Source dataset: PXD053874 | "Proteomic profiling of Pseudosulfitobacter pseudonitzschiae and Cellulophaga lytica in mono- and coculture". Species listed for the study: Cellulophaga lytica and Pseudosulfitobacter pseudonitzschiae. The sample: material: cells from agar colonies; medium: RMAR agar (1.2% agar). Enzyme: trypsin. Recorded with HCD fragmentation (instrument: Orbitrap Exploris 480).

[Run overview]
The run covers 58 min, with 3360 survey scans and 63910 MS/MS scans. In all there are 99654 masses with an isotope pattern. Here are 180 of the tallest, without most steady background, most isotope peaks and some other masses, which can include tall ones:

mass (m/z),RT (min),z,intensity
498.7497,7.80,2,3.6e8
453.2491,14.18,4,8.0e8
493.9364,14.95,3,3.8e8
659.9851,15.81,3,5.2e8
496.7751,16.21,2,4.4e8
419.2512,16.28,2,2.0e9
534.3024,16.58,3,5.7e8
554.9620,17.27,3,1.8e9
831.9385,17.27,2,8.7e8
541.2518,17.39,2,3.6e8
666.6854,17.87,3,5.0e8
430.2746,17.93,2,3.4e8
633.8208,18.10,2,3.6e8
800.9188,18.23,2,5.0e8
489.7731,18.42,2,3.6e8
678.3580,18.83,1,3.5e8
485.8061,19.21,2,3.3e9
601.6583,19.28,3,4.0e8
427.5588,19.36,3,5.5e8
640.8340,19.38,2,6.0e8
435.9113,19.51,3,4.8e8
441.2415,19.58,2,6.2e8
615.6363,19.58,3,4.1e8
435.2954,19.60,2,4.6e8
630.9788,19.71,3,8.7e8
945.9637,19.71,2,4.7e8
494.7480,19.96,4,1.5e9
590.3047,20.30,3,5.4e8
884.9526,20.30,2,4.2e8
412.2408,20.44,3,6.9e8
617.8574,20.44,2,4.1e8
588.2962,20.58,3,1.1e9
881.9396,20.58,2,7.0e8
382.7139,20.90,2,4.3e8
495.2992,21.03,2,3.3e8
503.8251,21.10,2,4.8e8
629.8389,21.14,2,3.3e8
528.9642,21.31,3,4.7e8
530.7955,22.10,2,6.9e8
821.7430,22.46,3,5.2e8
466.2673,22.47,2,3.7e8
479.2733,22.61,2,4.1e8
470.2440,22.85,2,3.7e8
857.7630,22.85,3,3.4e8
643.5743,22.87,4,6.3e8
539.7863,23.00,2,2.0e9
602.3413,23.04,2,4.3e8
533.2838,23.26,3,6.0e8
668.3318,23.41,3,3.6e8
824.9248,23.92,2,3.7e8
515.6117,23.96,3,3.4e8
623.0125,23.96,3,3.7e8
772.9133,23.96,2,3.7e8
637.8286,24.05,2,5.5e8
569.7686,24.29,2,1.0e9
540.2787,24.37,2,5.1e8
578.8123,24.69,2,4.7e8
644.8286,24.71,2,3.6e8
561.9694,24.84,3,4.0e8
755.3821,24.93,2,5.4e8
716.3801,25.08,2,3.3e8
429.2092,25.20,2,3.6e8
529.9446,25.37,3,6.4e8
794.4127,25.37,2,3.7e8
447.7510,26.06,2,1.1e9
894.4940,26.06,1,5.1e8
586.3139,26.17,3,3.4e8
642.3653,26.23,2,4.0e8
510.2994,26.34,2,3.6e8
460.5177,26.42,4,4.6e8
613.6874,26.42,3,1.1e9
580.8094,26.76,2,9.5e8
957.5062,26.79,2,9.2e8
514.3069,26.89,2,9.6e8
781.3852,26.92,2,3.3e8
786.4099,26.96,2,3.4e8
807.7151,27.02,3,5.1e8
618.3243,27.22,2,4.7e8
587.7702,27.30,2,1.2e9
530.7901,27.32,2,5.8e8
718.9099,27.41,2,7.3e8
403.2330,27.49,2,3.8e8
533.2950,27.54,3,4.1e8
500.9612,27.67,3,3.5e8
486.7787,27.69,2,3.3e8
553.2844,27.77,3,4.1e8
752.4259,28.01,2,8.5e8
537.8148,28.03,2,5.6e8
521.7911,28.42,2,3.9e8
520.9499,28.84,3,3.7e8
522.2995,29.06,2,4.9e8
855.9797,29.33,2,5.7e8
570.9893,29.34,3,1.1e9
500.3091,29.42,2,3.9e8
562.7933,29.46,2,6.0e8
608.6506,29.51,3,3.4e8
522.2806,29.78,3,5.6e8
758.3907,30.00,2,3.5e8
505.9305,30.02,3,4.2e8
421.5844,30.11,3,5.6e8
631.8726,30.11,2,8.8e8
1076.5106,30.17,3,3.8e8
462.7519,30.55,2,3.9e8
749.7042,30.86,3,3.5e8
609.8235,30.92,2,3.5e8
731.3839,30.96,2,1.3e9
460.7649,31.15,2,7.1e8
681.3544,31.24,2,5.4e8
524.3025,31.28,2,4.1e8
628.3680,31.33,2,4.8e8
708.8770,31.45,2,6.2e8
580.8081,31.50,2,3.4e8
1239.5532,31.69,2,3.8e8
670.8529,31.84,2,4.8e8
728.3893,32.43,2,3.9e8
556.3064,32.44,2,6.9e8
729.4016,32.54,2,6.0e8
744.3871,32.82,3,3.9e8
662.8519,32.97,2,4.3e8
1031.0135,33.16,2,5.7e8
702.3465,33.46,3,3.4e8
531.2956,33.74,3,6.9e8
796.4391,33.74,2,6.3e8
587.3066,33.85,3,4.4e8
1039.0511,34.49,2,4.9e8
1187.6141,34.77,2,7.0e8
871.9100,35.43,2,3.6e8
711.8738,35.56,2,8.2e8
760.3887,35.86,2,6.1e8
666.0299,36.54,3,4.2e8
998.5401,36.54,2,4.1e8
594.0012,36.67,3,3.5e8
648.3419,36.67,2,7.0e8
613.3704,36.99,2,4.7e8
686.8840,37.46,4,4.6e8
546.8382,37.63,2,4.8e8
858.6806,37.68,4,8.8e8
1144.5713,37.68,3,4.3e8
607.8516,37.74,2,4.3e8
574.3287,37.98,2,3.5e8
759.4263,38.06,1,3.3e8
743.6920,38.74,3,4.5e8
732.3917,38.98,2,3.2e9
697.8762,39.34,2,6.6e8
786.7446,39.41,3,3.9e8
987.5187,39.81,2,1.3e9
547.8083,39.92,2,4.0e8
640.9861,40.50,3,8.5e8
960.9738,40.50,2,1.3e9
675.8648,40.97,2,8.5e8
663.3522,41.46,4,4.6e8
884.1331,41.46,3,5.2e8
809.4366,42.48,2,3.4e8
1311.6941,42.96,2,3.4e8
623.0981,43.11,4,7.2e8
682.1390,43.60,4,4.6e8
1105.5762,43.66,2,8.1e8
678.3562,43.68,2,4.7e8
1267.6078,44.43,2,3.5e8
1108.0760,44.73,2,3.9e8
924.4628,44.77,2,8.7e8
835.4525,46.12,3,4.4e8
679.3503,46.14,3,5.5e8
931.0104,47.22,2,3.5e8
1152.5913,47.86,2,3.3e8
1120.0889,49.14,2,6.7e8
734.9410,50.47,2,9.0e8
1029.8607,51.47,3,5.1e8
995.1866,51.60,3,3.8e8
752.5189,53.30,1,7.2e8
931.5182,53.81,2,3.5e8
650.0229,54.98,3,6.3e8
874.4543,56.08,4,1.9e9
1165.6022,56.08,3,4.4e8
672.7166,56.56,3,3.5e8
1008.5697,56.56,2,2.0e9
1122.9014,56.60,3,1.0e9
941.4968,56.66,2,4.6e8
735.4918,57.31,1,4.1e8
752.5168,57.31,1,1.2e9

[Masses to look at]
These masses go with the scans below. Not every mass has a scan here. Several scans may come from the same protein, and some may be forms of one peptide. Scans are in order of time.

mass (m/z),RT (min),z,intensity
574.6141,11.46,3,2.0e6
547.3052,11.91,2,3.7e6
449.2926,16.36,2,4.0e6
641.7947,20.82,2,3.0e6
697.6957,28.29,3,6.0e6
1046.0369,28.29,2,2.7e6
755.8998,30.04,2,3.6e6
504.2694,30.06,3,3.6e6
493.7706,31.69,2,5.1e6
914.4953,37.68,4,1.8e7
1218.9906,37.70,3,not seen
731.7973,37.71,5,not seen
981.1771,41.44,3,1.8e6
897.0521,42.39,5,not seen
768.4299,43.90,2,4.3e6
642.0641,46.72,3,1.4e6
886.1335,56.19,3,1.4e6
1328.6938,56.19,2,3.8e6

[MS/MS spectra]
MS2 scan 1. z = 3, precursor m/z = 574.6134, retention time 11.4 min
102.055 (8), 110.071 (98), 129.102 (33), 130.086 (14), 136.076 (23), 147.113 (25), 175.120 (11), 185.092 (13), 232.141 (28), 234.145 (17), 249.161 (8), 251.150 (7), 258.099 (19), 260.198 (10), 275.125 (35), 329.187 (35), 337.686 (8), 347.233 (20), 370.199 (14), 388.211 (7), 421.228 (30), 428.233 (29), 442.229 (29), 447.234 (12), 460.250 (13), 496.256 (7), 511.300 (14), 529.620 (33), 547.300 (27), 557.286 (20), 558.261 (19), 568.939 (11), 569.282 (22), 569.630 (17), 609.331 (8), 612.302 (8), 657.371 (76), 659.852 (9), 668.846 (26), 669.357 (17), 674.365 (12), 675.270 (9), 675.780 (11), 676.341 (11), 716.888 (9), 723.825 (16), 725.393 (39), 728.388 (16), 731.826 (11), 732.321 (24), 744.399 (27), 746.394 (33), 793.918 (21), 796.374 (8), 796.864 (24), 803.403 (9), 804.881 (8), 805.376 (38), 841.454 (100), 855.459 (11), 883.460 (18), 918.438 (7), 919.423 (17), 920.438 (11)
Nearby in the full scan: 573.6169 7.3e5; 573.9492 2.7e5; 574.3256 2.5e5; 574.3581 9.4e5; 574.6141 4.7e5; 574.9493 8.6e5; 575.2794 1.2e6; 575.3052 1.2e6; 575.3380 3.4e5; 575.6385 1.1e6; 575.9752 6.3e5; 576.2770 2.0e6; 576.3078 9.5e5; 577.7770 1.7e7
Peak identities:
ion	m/z
Imm-E	102.055
Imm-H	110.071
y1-H2O	129.102
y1-NH3	130.086
Imm-Y	136.076
y1	147.113
a2	249.161
y2	260.198
y5(2+)	337.686
y4	511.300
precursor-NH3(3+)	568.939
y5	674.365
b5	676.341
b11(2+)	731.826
y12-NH3(2+)	796.374
y6	803.403
y12(2+)	804.881
y7	918.438
b7	919.423
Shortlist:
#1 IYRENQDEYHNIK, 99%
Protein: DUF4190 domain-containing protein (Celly_2248, F0RFU3)
Likely co-fragmented peptide: HHILTSGHPSPLSANR, 3+, precursor 575.31. Ions: y1 175.120, b2 275.125, b3 388.211, y4 447.234, y6 657.371, y7 744.399, b7 746.394, y8 841.454, b8 883.460

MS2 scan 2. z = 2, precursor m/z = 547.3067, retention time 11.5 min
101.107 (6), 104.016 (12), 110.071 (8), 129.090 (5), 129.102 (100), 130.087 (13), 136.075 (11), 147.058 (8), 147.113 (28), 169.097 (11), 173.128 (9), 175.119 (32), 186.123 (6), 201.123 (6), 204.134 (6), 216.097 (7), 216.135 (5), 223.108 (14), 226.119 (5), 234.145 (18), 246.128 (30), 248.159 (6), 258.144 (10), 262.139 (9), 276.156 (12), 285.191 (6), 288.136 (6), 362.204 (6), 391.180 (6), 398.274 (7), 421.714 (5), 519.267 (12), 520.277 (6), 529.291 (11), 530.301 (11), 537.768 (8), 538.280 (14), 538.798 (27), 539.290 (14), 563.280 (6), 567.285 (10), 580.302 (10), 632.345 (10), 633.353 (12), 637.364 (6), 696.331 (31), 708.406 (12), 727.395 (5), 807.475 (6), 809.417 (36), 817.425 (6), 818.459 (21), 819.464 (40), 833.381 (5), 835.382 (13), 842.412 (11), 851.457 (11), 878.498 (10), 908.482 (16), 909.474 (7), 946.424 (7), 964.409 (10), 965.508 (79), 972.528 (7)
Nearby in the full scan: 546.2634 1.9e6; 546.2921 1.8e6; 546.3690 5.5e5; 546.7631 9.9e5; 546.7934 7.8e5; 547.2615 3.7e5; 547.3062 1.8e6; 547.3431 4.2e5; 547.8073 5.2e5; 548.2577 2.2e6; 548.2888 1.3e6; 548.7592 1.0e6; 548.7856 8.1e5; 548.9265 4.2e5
Peak identities:
ion	m/z
a1	101.107
y1-H2O	129.102
y1-NH3	130.087
y1	147.113
y2	204.134
internal-GTG	216.097
b2-NH3	226.119
y4	362.204
precursor-NH3(2+)	538.798
y6-NH3	563.280
y6	580.302
y9	851.457
y10	965.508
Shortlist:
#1 KNTAVAFGTGK, 90%
Protein: Poly(Beta-D-mannuronate) lyase (Celly_0294, F0RHM0)
Likely co-fragmented peptide: KGVIEQTYR, 2+, precursor 547.31. Ions: y1 175.119, b2 186.123, b3 285.191, b4 398.274, y4 567.285, y5 696.331, y6 809.417, y7 908.482

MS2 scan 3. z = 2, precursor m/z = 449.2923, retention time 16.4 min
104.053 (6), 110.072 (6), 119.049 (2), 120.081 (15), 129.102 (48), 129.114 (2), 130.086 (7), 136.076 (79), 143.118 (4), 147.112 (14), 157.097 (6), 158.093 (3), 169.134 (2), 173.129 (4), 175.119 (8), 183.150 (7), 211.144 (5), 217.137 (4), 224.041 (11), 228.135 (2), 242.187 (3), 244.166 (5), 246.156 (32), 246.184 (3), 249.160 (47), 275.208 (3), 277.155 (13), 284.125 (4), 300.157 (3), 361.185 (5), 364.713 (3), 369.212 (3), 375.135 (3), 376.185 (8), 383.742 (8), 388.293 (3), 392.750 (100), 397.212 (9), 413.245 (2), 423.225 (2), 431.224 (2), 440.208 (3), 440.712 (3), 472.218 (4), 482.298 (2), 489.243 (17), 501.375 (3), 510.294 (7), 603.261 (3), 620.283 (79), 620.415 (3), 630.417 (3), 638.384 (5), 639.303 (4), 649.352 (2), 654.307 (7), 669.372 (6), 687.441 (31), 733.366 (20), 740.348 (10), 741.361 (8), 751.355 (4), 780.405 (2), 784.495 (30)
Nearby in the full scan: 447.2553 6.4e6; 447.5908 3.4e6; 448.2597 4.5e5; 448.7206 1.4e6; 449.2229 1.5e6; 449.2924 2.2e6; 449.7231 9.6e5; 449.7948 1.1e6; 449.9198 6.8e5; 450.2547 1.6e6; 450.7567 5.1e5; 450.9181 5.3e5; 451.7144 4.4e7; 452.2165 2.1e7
Peak identities:
ion	m/z
y1-H2O	129.102
y1-NH3	130.086
y1	147.112
a2	183.150
b2	211.144
y2	275.208
internal-PGE	284.125
internal-GEI	300.157
a4	369.212
y7-H2O(2+)	383.742
y3	388.293
y7(2+)	392.750
b4	397.212
a5	482.298
y4	501.375
b5	510.294
y5	630.417
internal-PGEILK	638.384
y6	687.441
y7	784.495
Shortlist:
#1 LPGEILKK, 99%
Protein: Poly(Beta-D-mannuronate) lyase (Celly_0294, F0RHM0)
Likely co-fragmented peptide: YLMQDAR, 2+, precursor 448.72. Ions: y1 175.119, y2 246.156, b2 277.155, y3 361.185, y4 489.243, y5 620.283, y6 733.366

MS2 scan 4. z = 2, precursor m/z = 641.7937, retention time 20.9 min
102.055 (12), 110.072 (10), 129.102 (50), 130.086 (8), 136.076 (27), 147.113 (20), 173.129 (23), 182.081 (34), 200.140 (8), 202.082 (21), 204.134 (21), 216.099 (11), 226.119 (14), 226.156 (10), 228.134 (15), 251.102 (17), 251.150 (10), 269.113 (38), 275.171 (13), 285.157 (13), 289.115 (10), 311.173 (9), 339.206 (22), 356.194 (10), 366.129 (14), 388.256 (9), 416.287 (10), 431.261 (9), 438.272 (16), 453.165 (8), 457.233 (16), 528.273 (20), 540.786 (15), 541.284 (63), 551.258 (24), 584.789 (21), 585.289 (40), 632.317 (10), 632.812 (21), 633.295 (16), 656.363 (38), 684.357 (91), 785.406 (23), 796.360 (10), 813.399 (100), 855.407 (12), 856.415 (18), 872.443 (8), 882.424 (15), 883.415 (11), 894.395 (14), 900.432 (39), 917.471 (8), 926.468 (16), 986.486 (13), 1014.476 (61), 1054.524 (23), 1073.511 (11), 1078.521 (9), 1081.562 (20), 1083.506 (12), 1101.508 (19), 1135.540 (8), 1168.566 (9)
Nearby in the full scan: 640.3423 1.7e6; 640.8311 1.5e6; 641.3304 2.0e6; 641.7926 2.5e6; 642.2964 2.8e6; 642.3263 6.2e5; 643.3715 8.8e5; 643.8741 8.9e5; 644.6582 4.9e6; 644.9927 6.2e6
Peak identities:
ion	m/z
Imm-E	102.055
Imm-Y	136.076
y1	182.081
internal-SN	202.082
internal-AGV	228.134
y2-H2O	251.102
y2	269.113
internal-SNS	289.115
y3-NH3	366.129
y4-NH3	453.165
b3	457.233
b4	528.273
b10(2+)	551.258
b5	585.289
a6	656.363
b6	684.357
a7	785.406
b7	813.399
a8	872.443
b8-H2O	882.424
b8-NH3	883.415
b8	900.432
a9	986.486
b9	1014.476
a10	1073.511
b10-H2O	1083.506
b10	1101.508
Shortlist:
#1 RWNAGVESNSY, 99%
Protein: DUF4190 domain-containing protein (Celly_2248, F0RFU3)

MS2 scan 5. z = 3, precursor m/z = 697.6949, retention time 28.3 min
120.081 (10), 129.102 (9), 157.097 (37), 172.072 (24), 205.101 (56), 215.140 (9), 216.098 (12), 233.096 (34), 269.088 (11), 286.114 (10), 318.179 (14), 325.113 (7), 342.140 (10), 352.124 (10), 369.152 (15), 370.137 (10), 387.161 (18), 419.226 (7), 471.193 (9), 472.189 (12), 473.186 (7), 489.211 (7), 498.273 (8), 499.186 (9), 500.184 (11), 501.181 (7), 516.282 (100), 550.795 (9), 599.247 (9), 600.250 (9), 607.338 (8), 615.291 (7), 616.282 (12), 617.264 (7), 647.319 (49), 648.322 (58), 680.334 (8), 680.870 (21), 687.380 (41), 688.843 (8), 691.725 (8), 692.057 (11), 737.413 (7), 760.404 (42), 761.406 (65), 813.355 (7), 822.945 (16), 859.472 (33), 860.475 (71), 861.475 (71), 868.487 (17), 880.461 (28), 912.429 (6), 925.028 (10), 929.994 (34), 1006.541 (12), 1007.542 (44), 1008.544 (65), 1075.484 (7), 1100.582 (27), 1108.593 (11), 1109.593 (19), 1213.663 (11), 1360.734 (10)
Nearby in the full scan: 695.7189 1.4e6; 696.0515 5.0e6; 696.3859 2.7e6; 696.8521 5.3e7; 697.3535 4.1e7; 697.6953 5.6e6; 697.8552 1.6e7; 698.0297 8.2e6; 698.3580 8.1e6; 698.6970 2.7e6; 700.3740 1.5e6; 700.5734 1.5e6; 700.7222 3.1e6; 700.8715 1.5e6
Peak identities:
ion	m/z
Imm-F	120.081
a2	205.101
internal-TGG	216.098
b2	233.096
y11(2+)	550.795
b6-H2O	600.250
y12(2+)	607.338
y13(2+)	680.870
y7	687.380
y14(2+)	737.413
y16(2+)	822.945
y17(2+)	880.461
y18(2+)	929.994
y11	1100.582
y12	1213.663
y13	1360.734
Shortlist:
#1 TMVDGNIFIGNNKPSTGGIR, 90%
Protein: Poly(Beta-D-mannuronate) lyase (Celly_0294, F0RHM0)
Likely co-fragmented peptide: GNNTFVIMPTGGGK, 2+, precursor 696.85. Ions: b2 172.072, b3 286.114, y4 318.179, b4 387.161, y5 419.226, y6 516.282, y7 647.319, y8 760.404, y9 859.472, y10 1006.541

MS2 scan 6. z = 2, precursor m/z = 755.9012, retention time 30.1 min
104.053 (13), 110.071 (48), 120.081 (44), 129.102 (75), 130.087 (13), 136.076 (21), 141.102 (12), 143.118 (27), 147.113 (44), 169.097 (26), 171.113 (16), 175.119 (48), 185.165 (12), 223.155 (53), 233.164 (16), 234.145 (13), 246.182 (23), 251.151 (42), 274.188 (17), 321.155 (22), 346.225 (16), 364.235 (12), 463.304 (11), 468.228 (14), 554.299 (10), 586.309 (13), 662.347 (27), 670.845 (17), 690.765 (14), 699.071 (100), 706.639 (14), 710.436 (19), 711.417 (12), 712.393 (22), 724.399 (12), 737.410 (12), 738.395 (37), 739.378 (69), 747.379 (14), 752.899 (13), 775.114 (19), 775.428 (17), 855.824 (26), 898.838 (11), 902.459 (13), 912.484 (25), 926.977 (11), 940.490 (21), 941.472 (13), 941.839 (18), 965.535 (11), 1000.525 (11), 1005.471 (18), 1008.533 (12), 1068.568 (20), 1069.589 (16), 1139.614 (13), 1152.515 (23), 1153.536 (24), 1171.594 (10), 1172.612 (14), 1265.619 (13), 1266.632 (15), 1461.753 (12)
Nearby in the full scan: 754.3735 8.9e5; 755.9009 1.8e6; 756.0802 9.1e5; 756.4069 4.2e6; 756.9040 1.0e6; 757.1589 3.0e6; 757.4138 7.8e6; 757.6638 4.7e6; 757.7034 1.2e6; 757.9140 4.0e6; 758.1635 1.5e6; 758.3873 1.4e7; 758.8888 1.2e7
Peak identities:
ion	m/z
Imm-F	120.081
y1-H2O	129.102
y1-NH3	130.087
a2	143.118
y1	147.113
b2	171.113
y2	246.182
b6-NH3	554.299
y12(2+)	670.845
y6	710.436
precursor-NH3(2+)	747.379
y8	940.490
b10	1005.471
y9	1068.568
y10	1139.614
b11	1152.515
b12	1265.619
b12 13C	1266.632
Shortlist:
#1 GINSAKDDFGFIVK, 99%
Protein: OmpA/MotB domain protein (Celly_1907, F0RCN3)

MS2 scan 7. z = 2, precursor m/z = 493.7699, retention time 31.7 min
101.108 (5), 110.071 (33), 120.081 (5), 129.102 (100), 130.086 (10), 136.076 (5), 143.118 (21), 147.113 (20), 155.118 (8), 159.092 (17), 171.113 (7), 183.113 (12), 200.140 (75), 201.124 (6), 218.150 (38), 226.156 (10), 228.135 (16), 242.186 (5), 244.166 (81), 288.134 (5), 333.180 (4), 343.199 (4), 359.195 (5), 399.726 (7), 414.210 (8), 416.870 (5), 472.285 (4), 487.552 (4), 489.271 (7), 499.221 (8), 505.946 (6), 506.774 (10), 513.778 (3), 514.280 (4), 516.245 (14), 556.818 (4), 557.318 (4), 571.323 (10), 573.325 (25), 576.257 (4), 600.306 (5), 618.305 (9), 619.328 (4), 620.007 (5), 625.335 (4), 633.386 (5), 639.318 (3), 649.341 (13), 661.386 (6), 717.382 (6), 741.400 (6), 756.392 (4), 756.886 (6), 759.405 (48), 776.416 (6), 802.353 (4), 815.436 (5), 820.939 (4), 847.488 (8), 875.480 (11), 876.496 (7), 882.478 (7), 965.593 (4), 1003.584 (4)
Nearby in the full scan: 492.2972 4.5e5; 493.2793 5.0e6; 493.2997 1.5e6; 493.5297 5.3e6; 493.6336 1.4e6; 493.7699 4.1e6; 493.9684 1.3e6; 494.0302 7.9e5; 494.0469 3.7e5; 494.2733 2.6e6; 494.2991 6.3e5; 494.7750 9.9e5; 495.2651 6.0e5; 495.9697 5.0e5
Peak identities:
ion	m/z
Imm-K	101.108
y1-H2O	129.102
y1-NH3	130.086
y1	147.113
Imm-W	159.092
a2	200.140
y2-H2O	226.156
b2	228.135
y2	244.166
y3	359.195
b3	414.210
internal-WTLD	516.245
y5	573.325
y6-H2O	741.400
y6	759.405
Shortlist:
#1 NLWTLDPK, 99%
Protein: Poly(Beta-D-mannuronate) lyase (Celly_0294, F0RHM0)

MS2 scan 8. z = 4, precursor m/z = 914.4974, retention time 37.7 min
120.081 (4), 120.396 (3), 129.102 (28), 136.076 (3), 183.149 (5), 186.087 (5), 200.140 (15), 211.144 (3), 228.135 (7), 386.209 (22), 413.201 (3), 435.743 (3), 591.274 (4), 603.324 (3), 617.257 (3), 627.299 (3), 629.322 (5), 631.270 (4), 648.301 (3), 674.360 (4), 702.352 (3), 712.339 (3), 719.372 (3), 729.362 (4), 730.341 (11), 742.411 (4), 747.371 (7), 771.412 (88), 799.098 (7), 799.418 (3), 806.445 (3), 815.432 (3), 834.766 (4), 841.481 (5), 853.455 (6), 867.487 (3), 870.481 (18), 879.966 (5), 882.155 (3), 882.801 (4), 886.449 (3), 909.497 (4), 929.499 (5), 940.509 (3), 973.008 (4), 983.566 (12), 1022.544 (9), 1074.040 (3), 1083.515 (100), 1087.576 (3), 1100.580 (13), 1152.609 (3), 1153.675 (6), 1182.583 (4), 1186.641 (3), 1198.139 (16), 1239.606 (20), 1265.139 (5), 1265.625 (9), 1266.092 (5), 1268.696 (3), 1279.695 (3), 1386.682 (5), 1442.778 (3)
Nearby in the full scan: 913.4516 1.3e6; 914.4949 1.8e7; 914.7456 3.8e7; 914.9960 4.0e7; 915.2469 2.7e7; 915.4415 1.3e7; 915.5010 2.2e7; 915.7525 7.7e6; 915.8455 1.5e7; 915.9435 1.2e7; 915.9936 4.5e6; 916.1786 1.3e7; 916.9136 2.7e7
Peak identities:
ion	m/z
Imm-F	120.081
internal-PI-CO	183.149
internal-AN	186.087
a2	200.140
internal-PI	211.144
b2	228.135
y7(2+)	386.209
y8(2+)	435.743
y5	603.324
y6	674.360
y7	771.412
y15(2+)	806.445
b22(3+)	834.766
y8-NH3	853.455
y8	870.481
b16(2+)	879.966
b9	940.509
b17(2+)	973.008
y9	983.566
b18(2+)	1022.544
b10	1087.576
y30(3+)	1100.580
y11	1153.675
b11	1186.641
y12	1268.696
b26(2+)	1442.778
Shortlist:
#1 NIKPITDTGFVSKDIEWVKNTDGLLVPANSNLR, 99%
Protein: Poly(Beta-D-mannuronate) lyase (Celly_0294, F0RHM0)

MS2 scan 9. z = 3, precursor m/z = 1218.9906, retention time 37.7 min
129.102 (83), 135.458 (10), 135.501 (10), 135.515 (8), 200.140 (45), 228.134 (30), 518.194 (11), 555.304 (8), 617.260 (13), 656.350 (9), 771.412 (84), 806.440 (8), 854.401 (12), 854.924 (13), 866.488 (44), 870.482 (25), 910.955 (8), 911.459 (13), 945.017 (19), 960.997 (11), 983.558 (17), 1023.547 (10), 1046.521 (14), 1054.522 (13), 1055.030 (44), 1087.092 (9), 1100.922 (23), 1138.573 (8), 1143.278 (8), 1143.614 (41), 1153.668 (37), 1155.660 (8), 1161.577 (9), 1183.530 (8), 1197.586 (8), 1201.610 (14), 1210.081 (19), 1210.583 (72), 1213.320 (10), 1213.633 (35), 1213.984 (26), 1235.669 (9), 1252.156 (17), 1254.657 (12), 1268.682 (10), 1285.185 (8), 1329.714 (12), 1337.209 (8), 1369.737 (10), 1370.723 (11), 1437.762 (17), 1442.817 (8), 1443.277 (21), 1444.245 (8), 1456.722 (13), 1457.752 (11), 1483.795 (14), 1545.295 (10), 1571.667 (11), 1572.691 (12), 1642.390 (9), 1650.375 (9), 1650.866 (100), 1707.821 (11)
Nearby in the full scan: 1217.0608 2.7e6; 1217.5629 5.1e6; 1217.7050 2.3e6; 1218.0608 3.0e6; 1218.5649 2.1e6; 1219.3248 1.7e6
The same neutral mass as scan 8, in a different charge state and at about the same time. The peaks in common include scan 8's b2, y7, y8, y9, y11, y12 and y15(2+).
Peak identities:
ion	m/z
a2	200.140
b2	228.134
y6-H2O	656.350
y7	771.412
y15(2+)	806.440
y8	870.482
y9	983.558
y31(3+)	1143.278
b20(2+)	1143.614
y11	1153.668
precursor-NH3(3+)	1213.320
y12	1268.682
y13	1369.737
y14	1483.795
y28(2+)	1545.295
y30(2+)	1650.375
Shortlist:
#1 NIKPITDTGFVSKDIEWVKNTDGLLVPANSNLR, 90%
Protein: Poly(Beta-D-mannuronate) lyase (Celly_0294, F0RHM0)

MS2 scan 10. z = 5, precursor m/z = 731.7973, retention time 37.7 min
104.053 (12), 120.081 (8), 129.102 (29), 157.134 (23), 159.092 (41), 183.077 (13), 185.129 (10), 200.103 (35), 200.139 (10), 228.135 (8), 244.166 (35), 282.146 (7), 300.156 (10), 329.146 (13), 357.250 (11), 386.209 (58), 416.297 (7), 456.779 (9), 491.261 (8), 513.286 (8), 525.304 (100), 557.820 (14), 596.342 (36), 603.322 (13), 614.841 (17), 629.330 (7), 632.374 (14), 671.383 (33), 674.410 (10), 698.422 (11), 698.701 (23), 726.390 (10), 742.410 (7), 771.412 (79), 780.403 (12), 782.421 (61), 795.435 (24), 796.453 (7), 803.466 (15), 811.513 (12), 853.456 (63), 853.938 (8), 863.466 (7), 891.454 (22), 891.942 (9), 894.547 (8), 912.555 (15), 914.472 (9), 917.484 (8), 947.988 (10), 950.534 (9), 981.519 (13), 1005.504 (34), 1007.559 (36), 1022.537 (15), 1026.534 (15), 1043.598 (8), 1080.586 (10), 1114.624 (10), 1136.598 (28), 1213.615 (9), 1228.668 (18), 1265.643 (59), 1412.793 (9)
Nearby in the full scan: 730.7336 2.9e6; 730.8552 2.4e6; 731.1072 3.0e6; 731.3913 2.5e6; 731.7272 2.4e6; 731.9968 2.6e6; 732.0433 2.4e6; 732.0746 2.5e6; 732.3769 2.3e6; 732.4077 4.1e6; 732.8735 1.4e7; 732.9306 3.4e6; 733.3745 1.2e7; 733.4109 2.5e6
Same neutral mass as scan 8, in a different charge state and at about the same time. Shared peaks include that scan's b2, b18(2+), y5, y7 and y7(2+).
Peak identities:
ion	m/z
Imm-F	120.081
Imm-W	159.092
a2	200.139
b2	228.135
y7(2+)	386.209
y5	603.322
y7	771.412
y8-NH3	853.456
b18(2+)	1022.537
Shortlist:
#1 NIKPITDTGFVSKDIEWVKNTDGLLVPANSNLR, 60%
#2 another sequence or form, 40%
Protein: Poly(Beta-D-mannuronate) lyase (Celly_0294, F0RHM0), if the peptide is right

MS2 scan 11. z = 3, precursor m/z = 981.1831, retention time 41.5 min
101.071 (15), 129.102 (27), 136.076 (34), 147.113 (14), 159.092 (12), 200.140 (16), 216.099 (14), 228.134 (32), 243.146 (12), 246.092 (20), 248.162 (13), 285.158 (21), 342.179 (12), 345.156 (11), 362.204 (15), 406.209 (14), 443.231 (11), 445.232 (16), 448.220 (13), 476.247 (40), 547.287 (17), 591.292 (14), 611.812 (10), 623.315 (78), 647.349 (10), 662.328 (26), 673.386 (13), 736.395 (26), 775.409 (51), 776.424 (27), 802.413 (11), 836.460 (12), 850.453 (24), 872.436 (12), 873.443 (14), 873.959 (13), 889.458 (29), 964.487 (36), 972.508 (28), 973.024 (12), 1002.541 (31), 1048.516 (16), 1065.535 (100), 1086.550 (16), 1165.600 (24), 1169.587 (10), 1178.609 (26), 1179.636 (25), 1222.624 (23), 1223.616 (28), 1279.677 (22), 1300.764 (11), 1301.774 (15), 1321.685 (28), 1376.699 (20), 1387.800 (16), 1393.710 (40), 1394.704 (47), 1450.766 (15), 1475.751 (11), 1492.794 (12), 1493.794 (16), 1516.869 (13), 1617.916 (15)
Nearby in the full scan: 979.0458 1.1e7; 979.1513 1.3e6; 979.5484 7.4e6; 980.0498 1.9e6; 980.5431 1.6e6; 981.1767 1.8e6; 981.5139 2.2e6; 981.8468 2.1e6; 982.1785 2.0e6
Peak identities:
ion	m/z
Imm-Q	101.071
y1-H2O	129.102
Imm-Y	136.076
y1	147.113
internal-IN-CO	200.140
internal-NT	216.099
internal-IN	228.134
b2	243.146
y2	248.162
internal-GVQ	285.158
internal-QVN	342.179
y3	362.204
b3	406.209
b8(2+)	445.232
internal-NLYG	448.220
y4	476.247
b5	591.292
b11(2+)	611.812
y5	623.315
b6	662.328
y6	736.395
b7	775.409
y14-NH3(2+)	802.413
y7	850.453
b8-NH3	872.436
b16-H2O(2+)	873.443
b8	889.458
y8	964.487
b9	1002.541
y9-NH3	1048.516
y9	1065.535
b10	1165.600
y10	1178.609
b11	1222.624
y11	1279.677
b12	1321.685
y12-NH3	1376.699
y12	1393.710
y12 13C	1394.704
y13-NH3	1475.751
y13	1492.794
y13 13C	1493.794
Shortlist:
#1 NKYNAAINLYGVQVNTITNNIFNNTK, 99%
Protein: Poly(Beta-D-mannuronate) lyase (Celly_0294, F0RHM0)

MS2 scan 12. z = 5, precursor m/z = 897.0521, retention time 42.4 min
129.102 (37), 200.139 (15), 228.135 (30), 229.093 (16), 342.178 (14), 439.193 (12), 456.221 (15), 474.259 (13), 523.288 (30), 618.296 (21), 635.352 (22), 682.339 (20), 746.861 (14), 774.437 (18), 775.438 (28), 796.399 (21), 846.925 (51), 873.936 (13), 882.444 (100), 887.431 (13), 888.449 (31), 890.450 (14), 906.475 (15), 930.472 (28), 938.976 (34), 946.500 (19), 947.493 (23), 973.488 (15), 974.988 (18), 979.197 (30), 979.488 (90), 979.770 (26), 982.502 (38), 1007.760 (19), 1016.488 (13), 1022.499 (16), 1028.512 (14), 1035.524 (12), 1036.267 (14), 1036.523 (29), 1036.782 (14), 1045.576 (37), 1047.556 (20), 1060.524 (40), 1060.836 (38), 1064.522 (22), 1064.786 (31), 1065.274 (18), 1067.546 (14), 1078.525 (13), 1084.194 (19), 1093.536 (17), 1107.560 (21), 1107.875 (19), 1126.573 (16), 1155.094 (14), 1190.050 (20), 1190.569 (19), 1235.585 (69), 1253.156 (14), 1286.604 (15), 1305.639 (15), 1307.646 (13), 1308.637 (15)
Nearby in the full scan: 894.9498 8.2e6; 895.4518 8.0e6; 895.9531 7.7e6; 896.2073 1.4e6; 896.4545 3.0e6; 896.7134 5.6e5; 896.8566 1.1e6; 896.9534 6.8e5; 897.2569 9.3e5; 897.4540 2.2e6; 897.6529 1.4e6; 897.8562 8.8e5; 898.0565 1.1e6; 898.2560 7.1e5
Peak identities: nothing assigned
Shortlist: unknown

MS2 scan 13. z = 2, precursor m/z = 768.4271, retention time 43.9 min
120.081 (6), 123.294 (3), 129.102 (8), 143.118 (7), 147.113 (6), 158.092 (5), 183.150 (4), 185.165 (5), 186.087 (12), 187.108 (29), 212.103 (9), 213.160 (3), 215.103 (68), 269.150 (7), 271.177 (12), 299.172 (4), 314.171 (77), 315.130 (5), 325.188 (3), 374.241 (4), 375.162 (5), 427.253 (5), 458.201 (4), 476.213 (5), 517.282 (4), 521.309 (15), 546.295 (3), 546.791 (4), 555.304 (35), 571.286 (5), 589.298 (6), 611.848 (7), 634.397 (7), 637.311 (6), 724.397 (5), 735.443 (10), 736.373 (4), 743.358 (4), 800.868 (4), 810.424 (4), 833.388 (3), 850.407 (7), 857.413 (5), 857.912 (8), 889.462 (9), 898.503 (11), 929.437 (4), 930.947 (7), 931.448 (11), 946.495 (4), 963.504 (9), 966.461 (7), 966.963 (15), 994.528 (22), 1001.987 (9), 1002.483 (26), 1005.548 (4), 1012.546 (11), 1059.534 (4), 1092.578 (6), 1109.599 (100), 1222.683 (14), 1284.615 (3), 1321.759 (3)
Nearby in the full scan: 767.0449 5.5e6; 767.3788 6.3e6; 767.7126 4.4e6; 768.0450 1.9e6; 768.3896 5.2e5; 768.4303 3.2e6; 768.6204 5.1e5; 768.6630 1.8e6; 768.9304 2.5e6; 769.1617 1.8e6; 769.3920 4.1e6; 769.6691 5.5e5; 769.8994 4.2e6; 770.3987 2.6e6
Peak identities:
ion	m/z
Imm-F	120.081
y1-H2O	129.102
y1	147.113
internal-VL-CO	185.165
a2	187.108
internal-PN	212.103
internal-VL	213.160
b2	215.103
b3	314.171
internal-LPN	325.188
y3	374.241
b4	427.253
internal-PNYT	476.213
y4	521.309
y9-H2O(2+)	546.295
y9-NH3(2+)	546.791
y9(2+)	555.304
internal-PNYTI	589.298
y10(2+)	611.848
y5	634.397
y6	735.443
y7	898.503
y8-H2O	994.528
y8	1012.546
y9-NH3	1092.578
y9	1109.599
y10	1222.683
y11	1321.759
Shortlist:
#1 DVVLPNYTIFNIK, 99%
Protein: OmpA/MotB domain protein (Celly_1907, F0RCN3)

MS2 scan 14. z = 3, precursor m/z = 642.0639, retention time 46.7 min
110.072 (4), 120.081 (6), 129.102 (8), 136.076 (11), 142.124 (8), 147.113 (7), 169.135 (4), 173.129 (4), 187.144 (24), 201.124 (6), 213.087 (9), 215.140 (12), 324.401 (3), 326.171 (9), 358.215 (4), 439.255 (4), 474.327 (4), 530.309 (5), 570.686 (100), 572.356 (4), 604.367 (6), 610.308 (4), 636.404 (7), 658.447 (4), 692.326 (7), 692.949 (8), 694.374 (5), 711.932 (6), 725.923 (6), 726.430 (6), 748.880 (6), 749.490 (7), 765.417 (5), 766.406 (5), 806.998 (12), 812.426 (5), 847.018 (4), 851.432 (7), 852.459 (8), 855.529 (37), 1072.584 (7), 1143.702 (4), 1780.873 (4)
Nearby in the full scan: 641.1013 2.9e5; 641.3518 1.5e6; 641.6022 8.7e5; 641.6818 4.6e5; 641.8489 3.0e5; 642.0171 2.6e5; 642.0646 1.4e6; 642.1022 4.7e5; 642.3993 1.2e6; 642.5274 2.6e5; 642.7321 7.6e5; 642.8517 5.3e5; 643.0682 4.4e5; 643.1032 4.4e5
Peak identities:
ion	m/z
y1-H2O	129.102
y1	147.113
y3(2+)	187.144
b2	215.140
internal-PDI	326.171
internal-PDII	439.255
y4	474.327
y15(3+)	570.686
y10(2+)	572.356
y16(3+)	604.367
y11(2+)	636.404
y6	658.447
y12(2+)	692.949
b13(2+)	725.923
b13(2+) 13C	726.430
y13(2+)	749.490
y14(2+)	806.998
y15-NH3(2+)	847.018
y15(2+)	855.529
y10	1143.702
Shortlist:
#1 LTPDIIKELDKAITIIK, 99%
Protein: OmpA/MotB domain protein (Celly_1907, F0RCN3)

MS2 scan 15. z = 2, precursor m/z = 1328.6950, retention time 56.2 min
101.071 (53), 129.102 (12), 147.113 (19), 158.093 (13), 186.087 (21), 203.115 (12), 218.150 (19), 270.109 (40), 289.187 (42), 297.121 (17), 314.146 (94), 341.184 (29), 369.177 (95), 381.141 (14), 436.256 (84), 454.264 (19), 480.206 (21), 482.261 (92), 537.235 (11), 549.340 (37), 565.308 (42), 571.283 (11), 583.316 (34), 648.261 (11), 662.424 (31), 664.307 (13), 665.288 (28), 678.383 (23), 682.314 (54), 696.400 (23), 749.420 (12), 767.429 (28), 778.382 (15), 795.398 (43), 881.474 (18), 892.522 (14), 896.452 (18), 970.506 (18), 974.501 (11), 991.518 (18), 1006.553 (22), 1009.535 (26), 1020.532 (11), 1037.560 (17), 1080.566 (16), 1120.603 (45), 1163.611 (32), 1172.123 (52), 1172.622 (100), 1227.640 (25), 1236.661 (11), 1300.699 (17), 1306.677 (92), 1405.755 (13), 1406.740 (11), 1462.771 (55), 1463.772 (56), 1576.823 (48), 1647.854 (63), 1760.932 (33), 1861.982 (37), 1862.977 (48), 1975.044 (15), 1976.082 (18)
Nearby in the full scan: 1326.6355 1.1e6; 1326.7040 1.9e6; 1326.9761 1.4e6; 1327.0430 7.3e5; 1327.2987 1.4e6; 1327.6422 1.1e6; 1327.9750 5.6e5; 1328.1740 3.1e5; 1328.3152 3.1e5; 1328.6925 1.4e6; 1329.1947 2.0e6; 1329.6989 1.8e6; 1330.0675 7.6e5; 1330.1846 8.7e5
Peak identities:
ion	m/z
Imm-Q	101.071
y1-H2O	129.102
y1	147.113
a2	158.093
b2	186.087
y2	218.150
internal-PGD	270.109
y3	289.187
b3-NH3	297.121
b3	314.146
internal-PGDV	369.177
y4	436.256
internal-PGDVI	482.261
y5	549.340
y6	662.424
b7-H2O	664.307
b7-NH3	665.288
b7	682.314
b8-NH3	778.382
b8	795.398
y8	892.522
b9	896.452
b10-H2O	991.518
y9	1006.553
b10	1009.535
y19(2+)	1037.560
b11	1080.566
y10	1120.603
y22-NH3(2+)	1163.611
y22(2+)	1172.123
y22(2+) 13C	1172.622
y23-NH3(2+)	1227.640
y11	1306.677
y12	1405.755
y13	1462.771
y13 13C	1463.772
y14	1576.823
y15	1647.854
y16	1760.932
y17	1861.982
y17 13C	1862.977
y18	1975.044
Shortlist:
#1 NAQPGDVITLANGVWNNTELLFAAK, 99%
Protein: Poly(Beta-D-mannuronate) lyase (Celly_0294, F0RHM0)

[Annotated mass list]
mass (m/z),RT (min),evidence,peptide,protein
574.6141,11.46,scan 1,IYRENQDEYHNIK,DUF4190 domain-containing protein (F0RFU3)
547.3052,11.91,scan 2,KNTAVAFGTGK,Poly(Beta-D-mannuronate) lyase (F0RHM0)
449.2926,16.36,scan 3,LPGEILKK,Poly(Beta-D-mannuronate) lyase (F0RHM0)
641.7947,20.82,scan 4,RWNAGVESNSY,DUF4190 domain-containing protein (F0RFU3)
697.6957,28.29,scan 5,TMVDGNIFIGNNKPSTGGIR,Poly(Beta-D-mannuronate) lyase (F0RHM0)
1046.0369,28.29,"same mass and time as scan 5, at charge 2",TMVDGNIFIGNNKPSTGGIR,Poly(Beta-D-mannuronate) lyase (F0RHM0)
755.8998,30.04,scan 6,GINSAKDDFGFIVK,OmpA/MotB domain protein (F0RCN3)
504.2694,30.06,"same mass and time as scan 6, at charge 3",GINSAKDDFGFIVK,OmpA/MotB domain protein (F0RCN3)
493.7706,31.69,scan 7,NLWTLDPK,Poly(Beta-D-mannuronate) lyase (F0RHM0)
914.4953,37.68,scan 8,NIKPITDTGFVSKDIEWVKNTDGLLVPANSNLR,Poly(Beta-D-mannuronate) lyase (F0RHM0)
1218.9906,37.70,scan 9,NIKPITDTGFVSKDIEWVKNTDGLLVPANSNLR,Poly(Beta-D-mannuronate) lyase (F0RHM0)
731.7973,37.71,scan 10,NIKPITDTGFVSKDIEWVKNTDGLLVPANSNLR (uncertain),"Poly(Beta-D-mannuronate) lyase (F0RHM0), if the peptide is right"
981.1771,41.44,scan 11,NKYNAAINLYGVQVNTITNNIFNNTK,Poly(Beta-D-mannuronate) lyase (F0RHM0)
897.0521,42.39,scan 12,unknown,-
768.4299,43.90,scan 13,DVVLPNYTIFNIK,OmpA/MotB domain protein (F0RCN3)
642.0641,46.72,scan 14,LTPDIIKELDKAITIIK,OmpA/MotB domain protein (F0RCN3)
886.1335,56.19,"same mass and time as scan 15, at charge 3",NAQPGDVITLANGVWNNTELLFAAK,Poly(Beta-D-mannuronate) lyase (F0RHM0)
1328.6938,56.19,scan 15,NAQPGDVITLANGVWNNTELLFAAK,Poly(Beta-D-mannuronate) lyase (F0RHM0)

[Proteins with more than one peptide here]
- Scans 1 and 4: 2 peptides of DUF4190 domain-containing protein (Celly_2248, F0RFU3). These scans cover residues 46-58 and 100-110 of its 110 residues.
- Scans 2, 3, 5, 7, 8, 9, 11 and 15: 7 peptides of Poly(Beta-D-mannuronate) lyase (Celly_0294, F0RHM0). These scans cover residues 38-62, 266-285, 395-427, 432-439, 450-460, 675-700 and 738-745 of its 775 residues. Scan 10 may belong here too.
- Scans 6, 13 and 14: 3 peptides of OmpA/MotB domain protein (Celly_1907, F0RCN3). These scans cover residues 137-149, 374-387 and 537-553 of its 643 residues.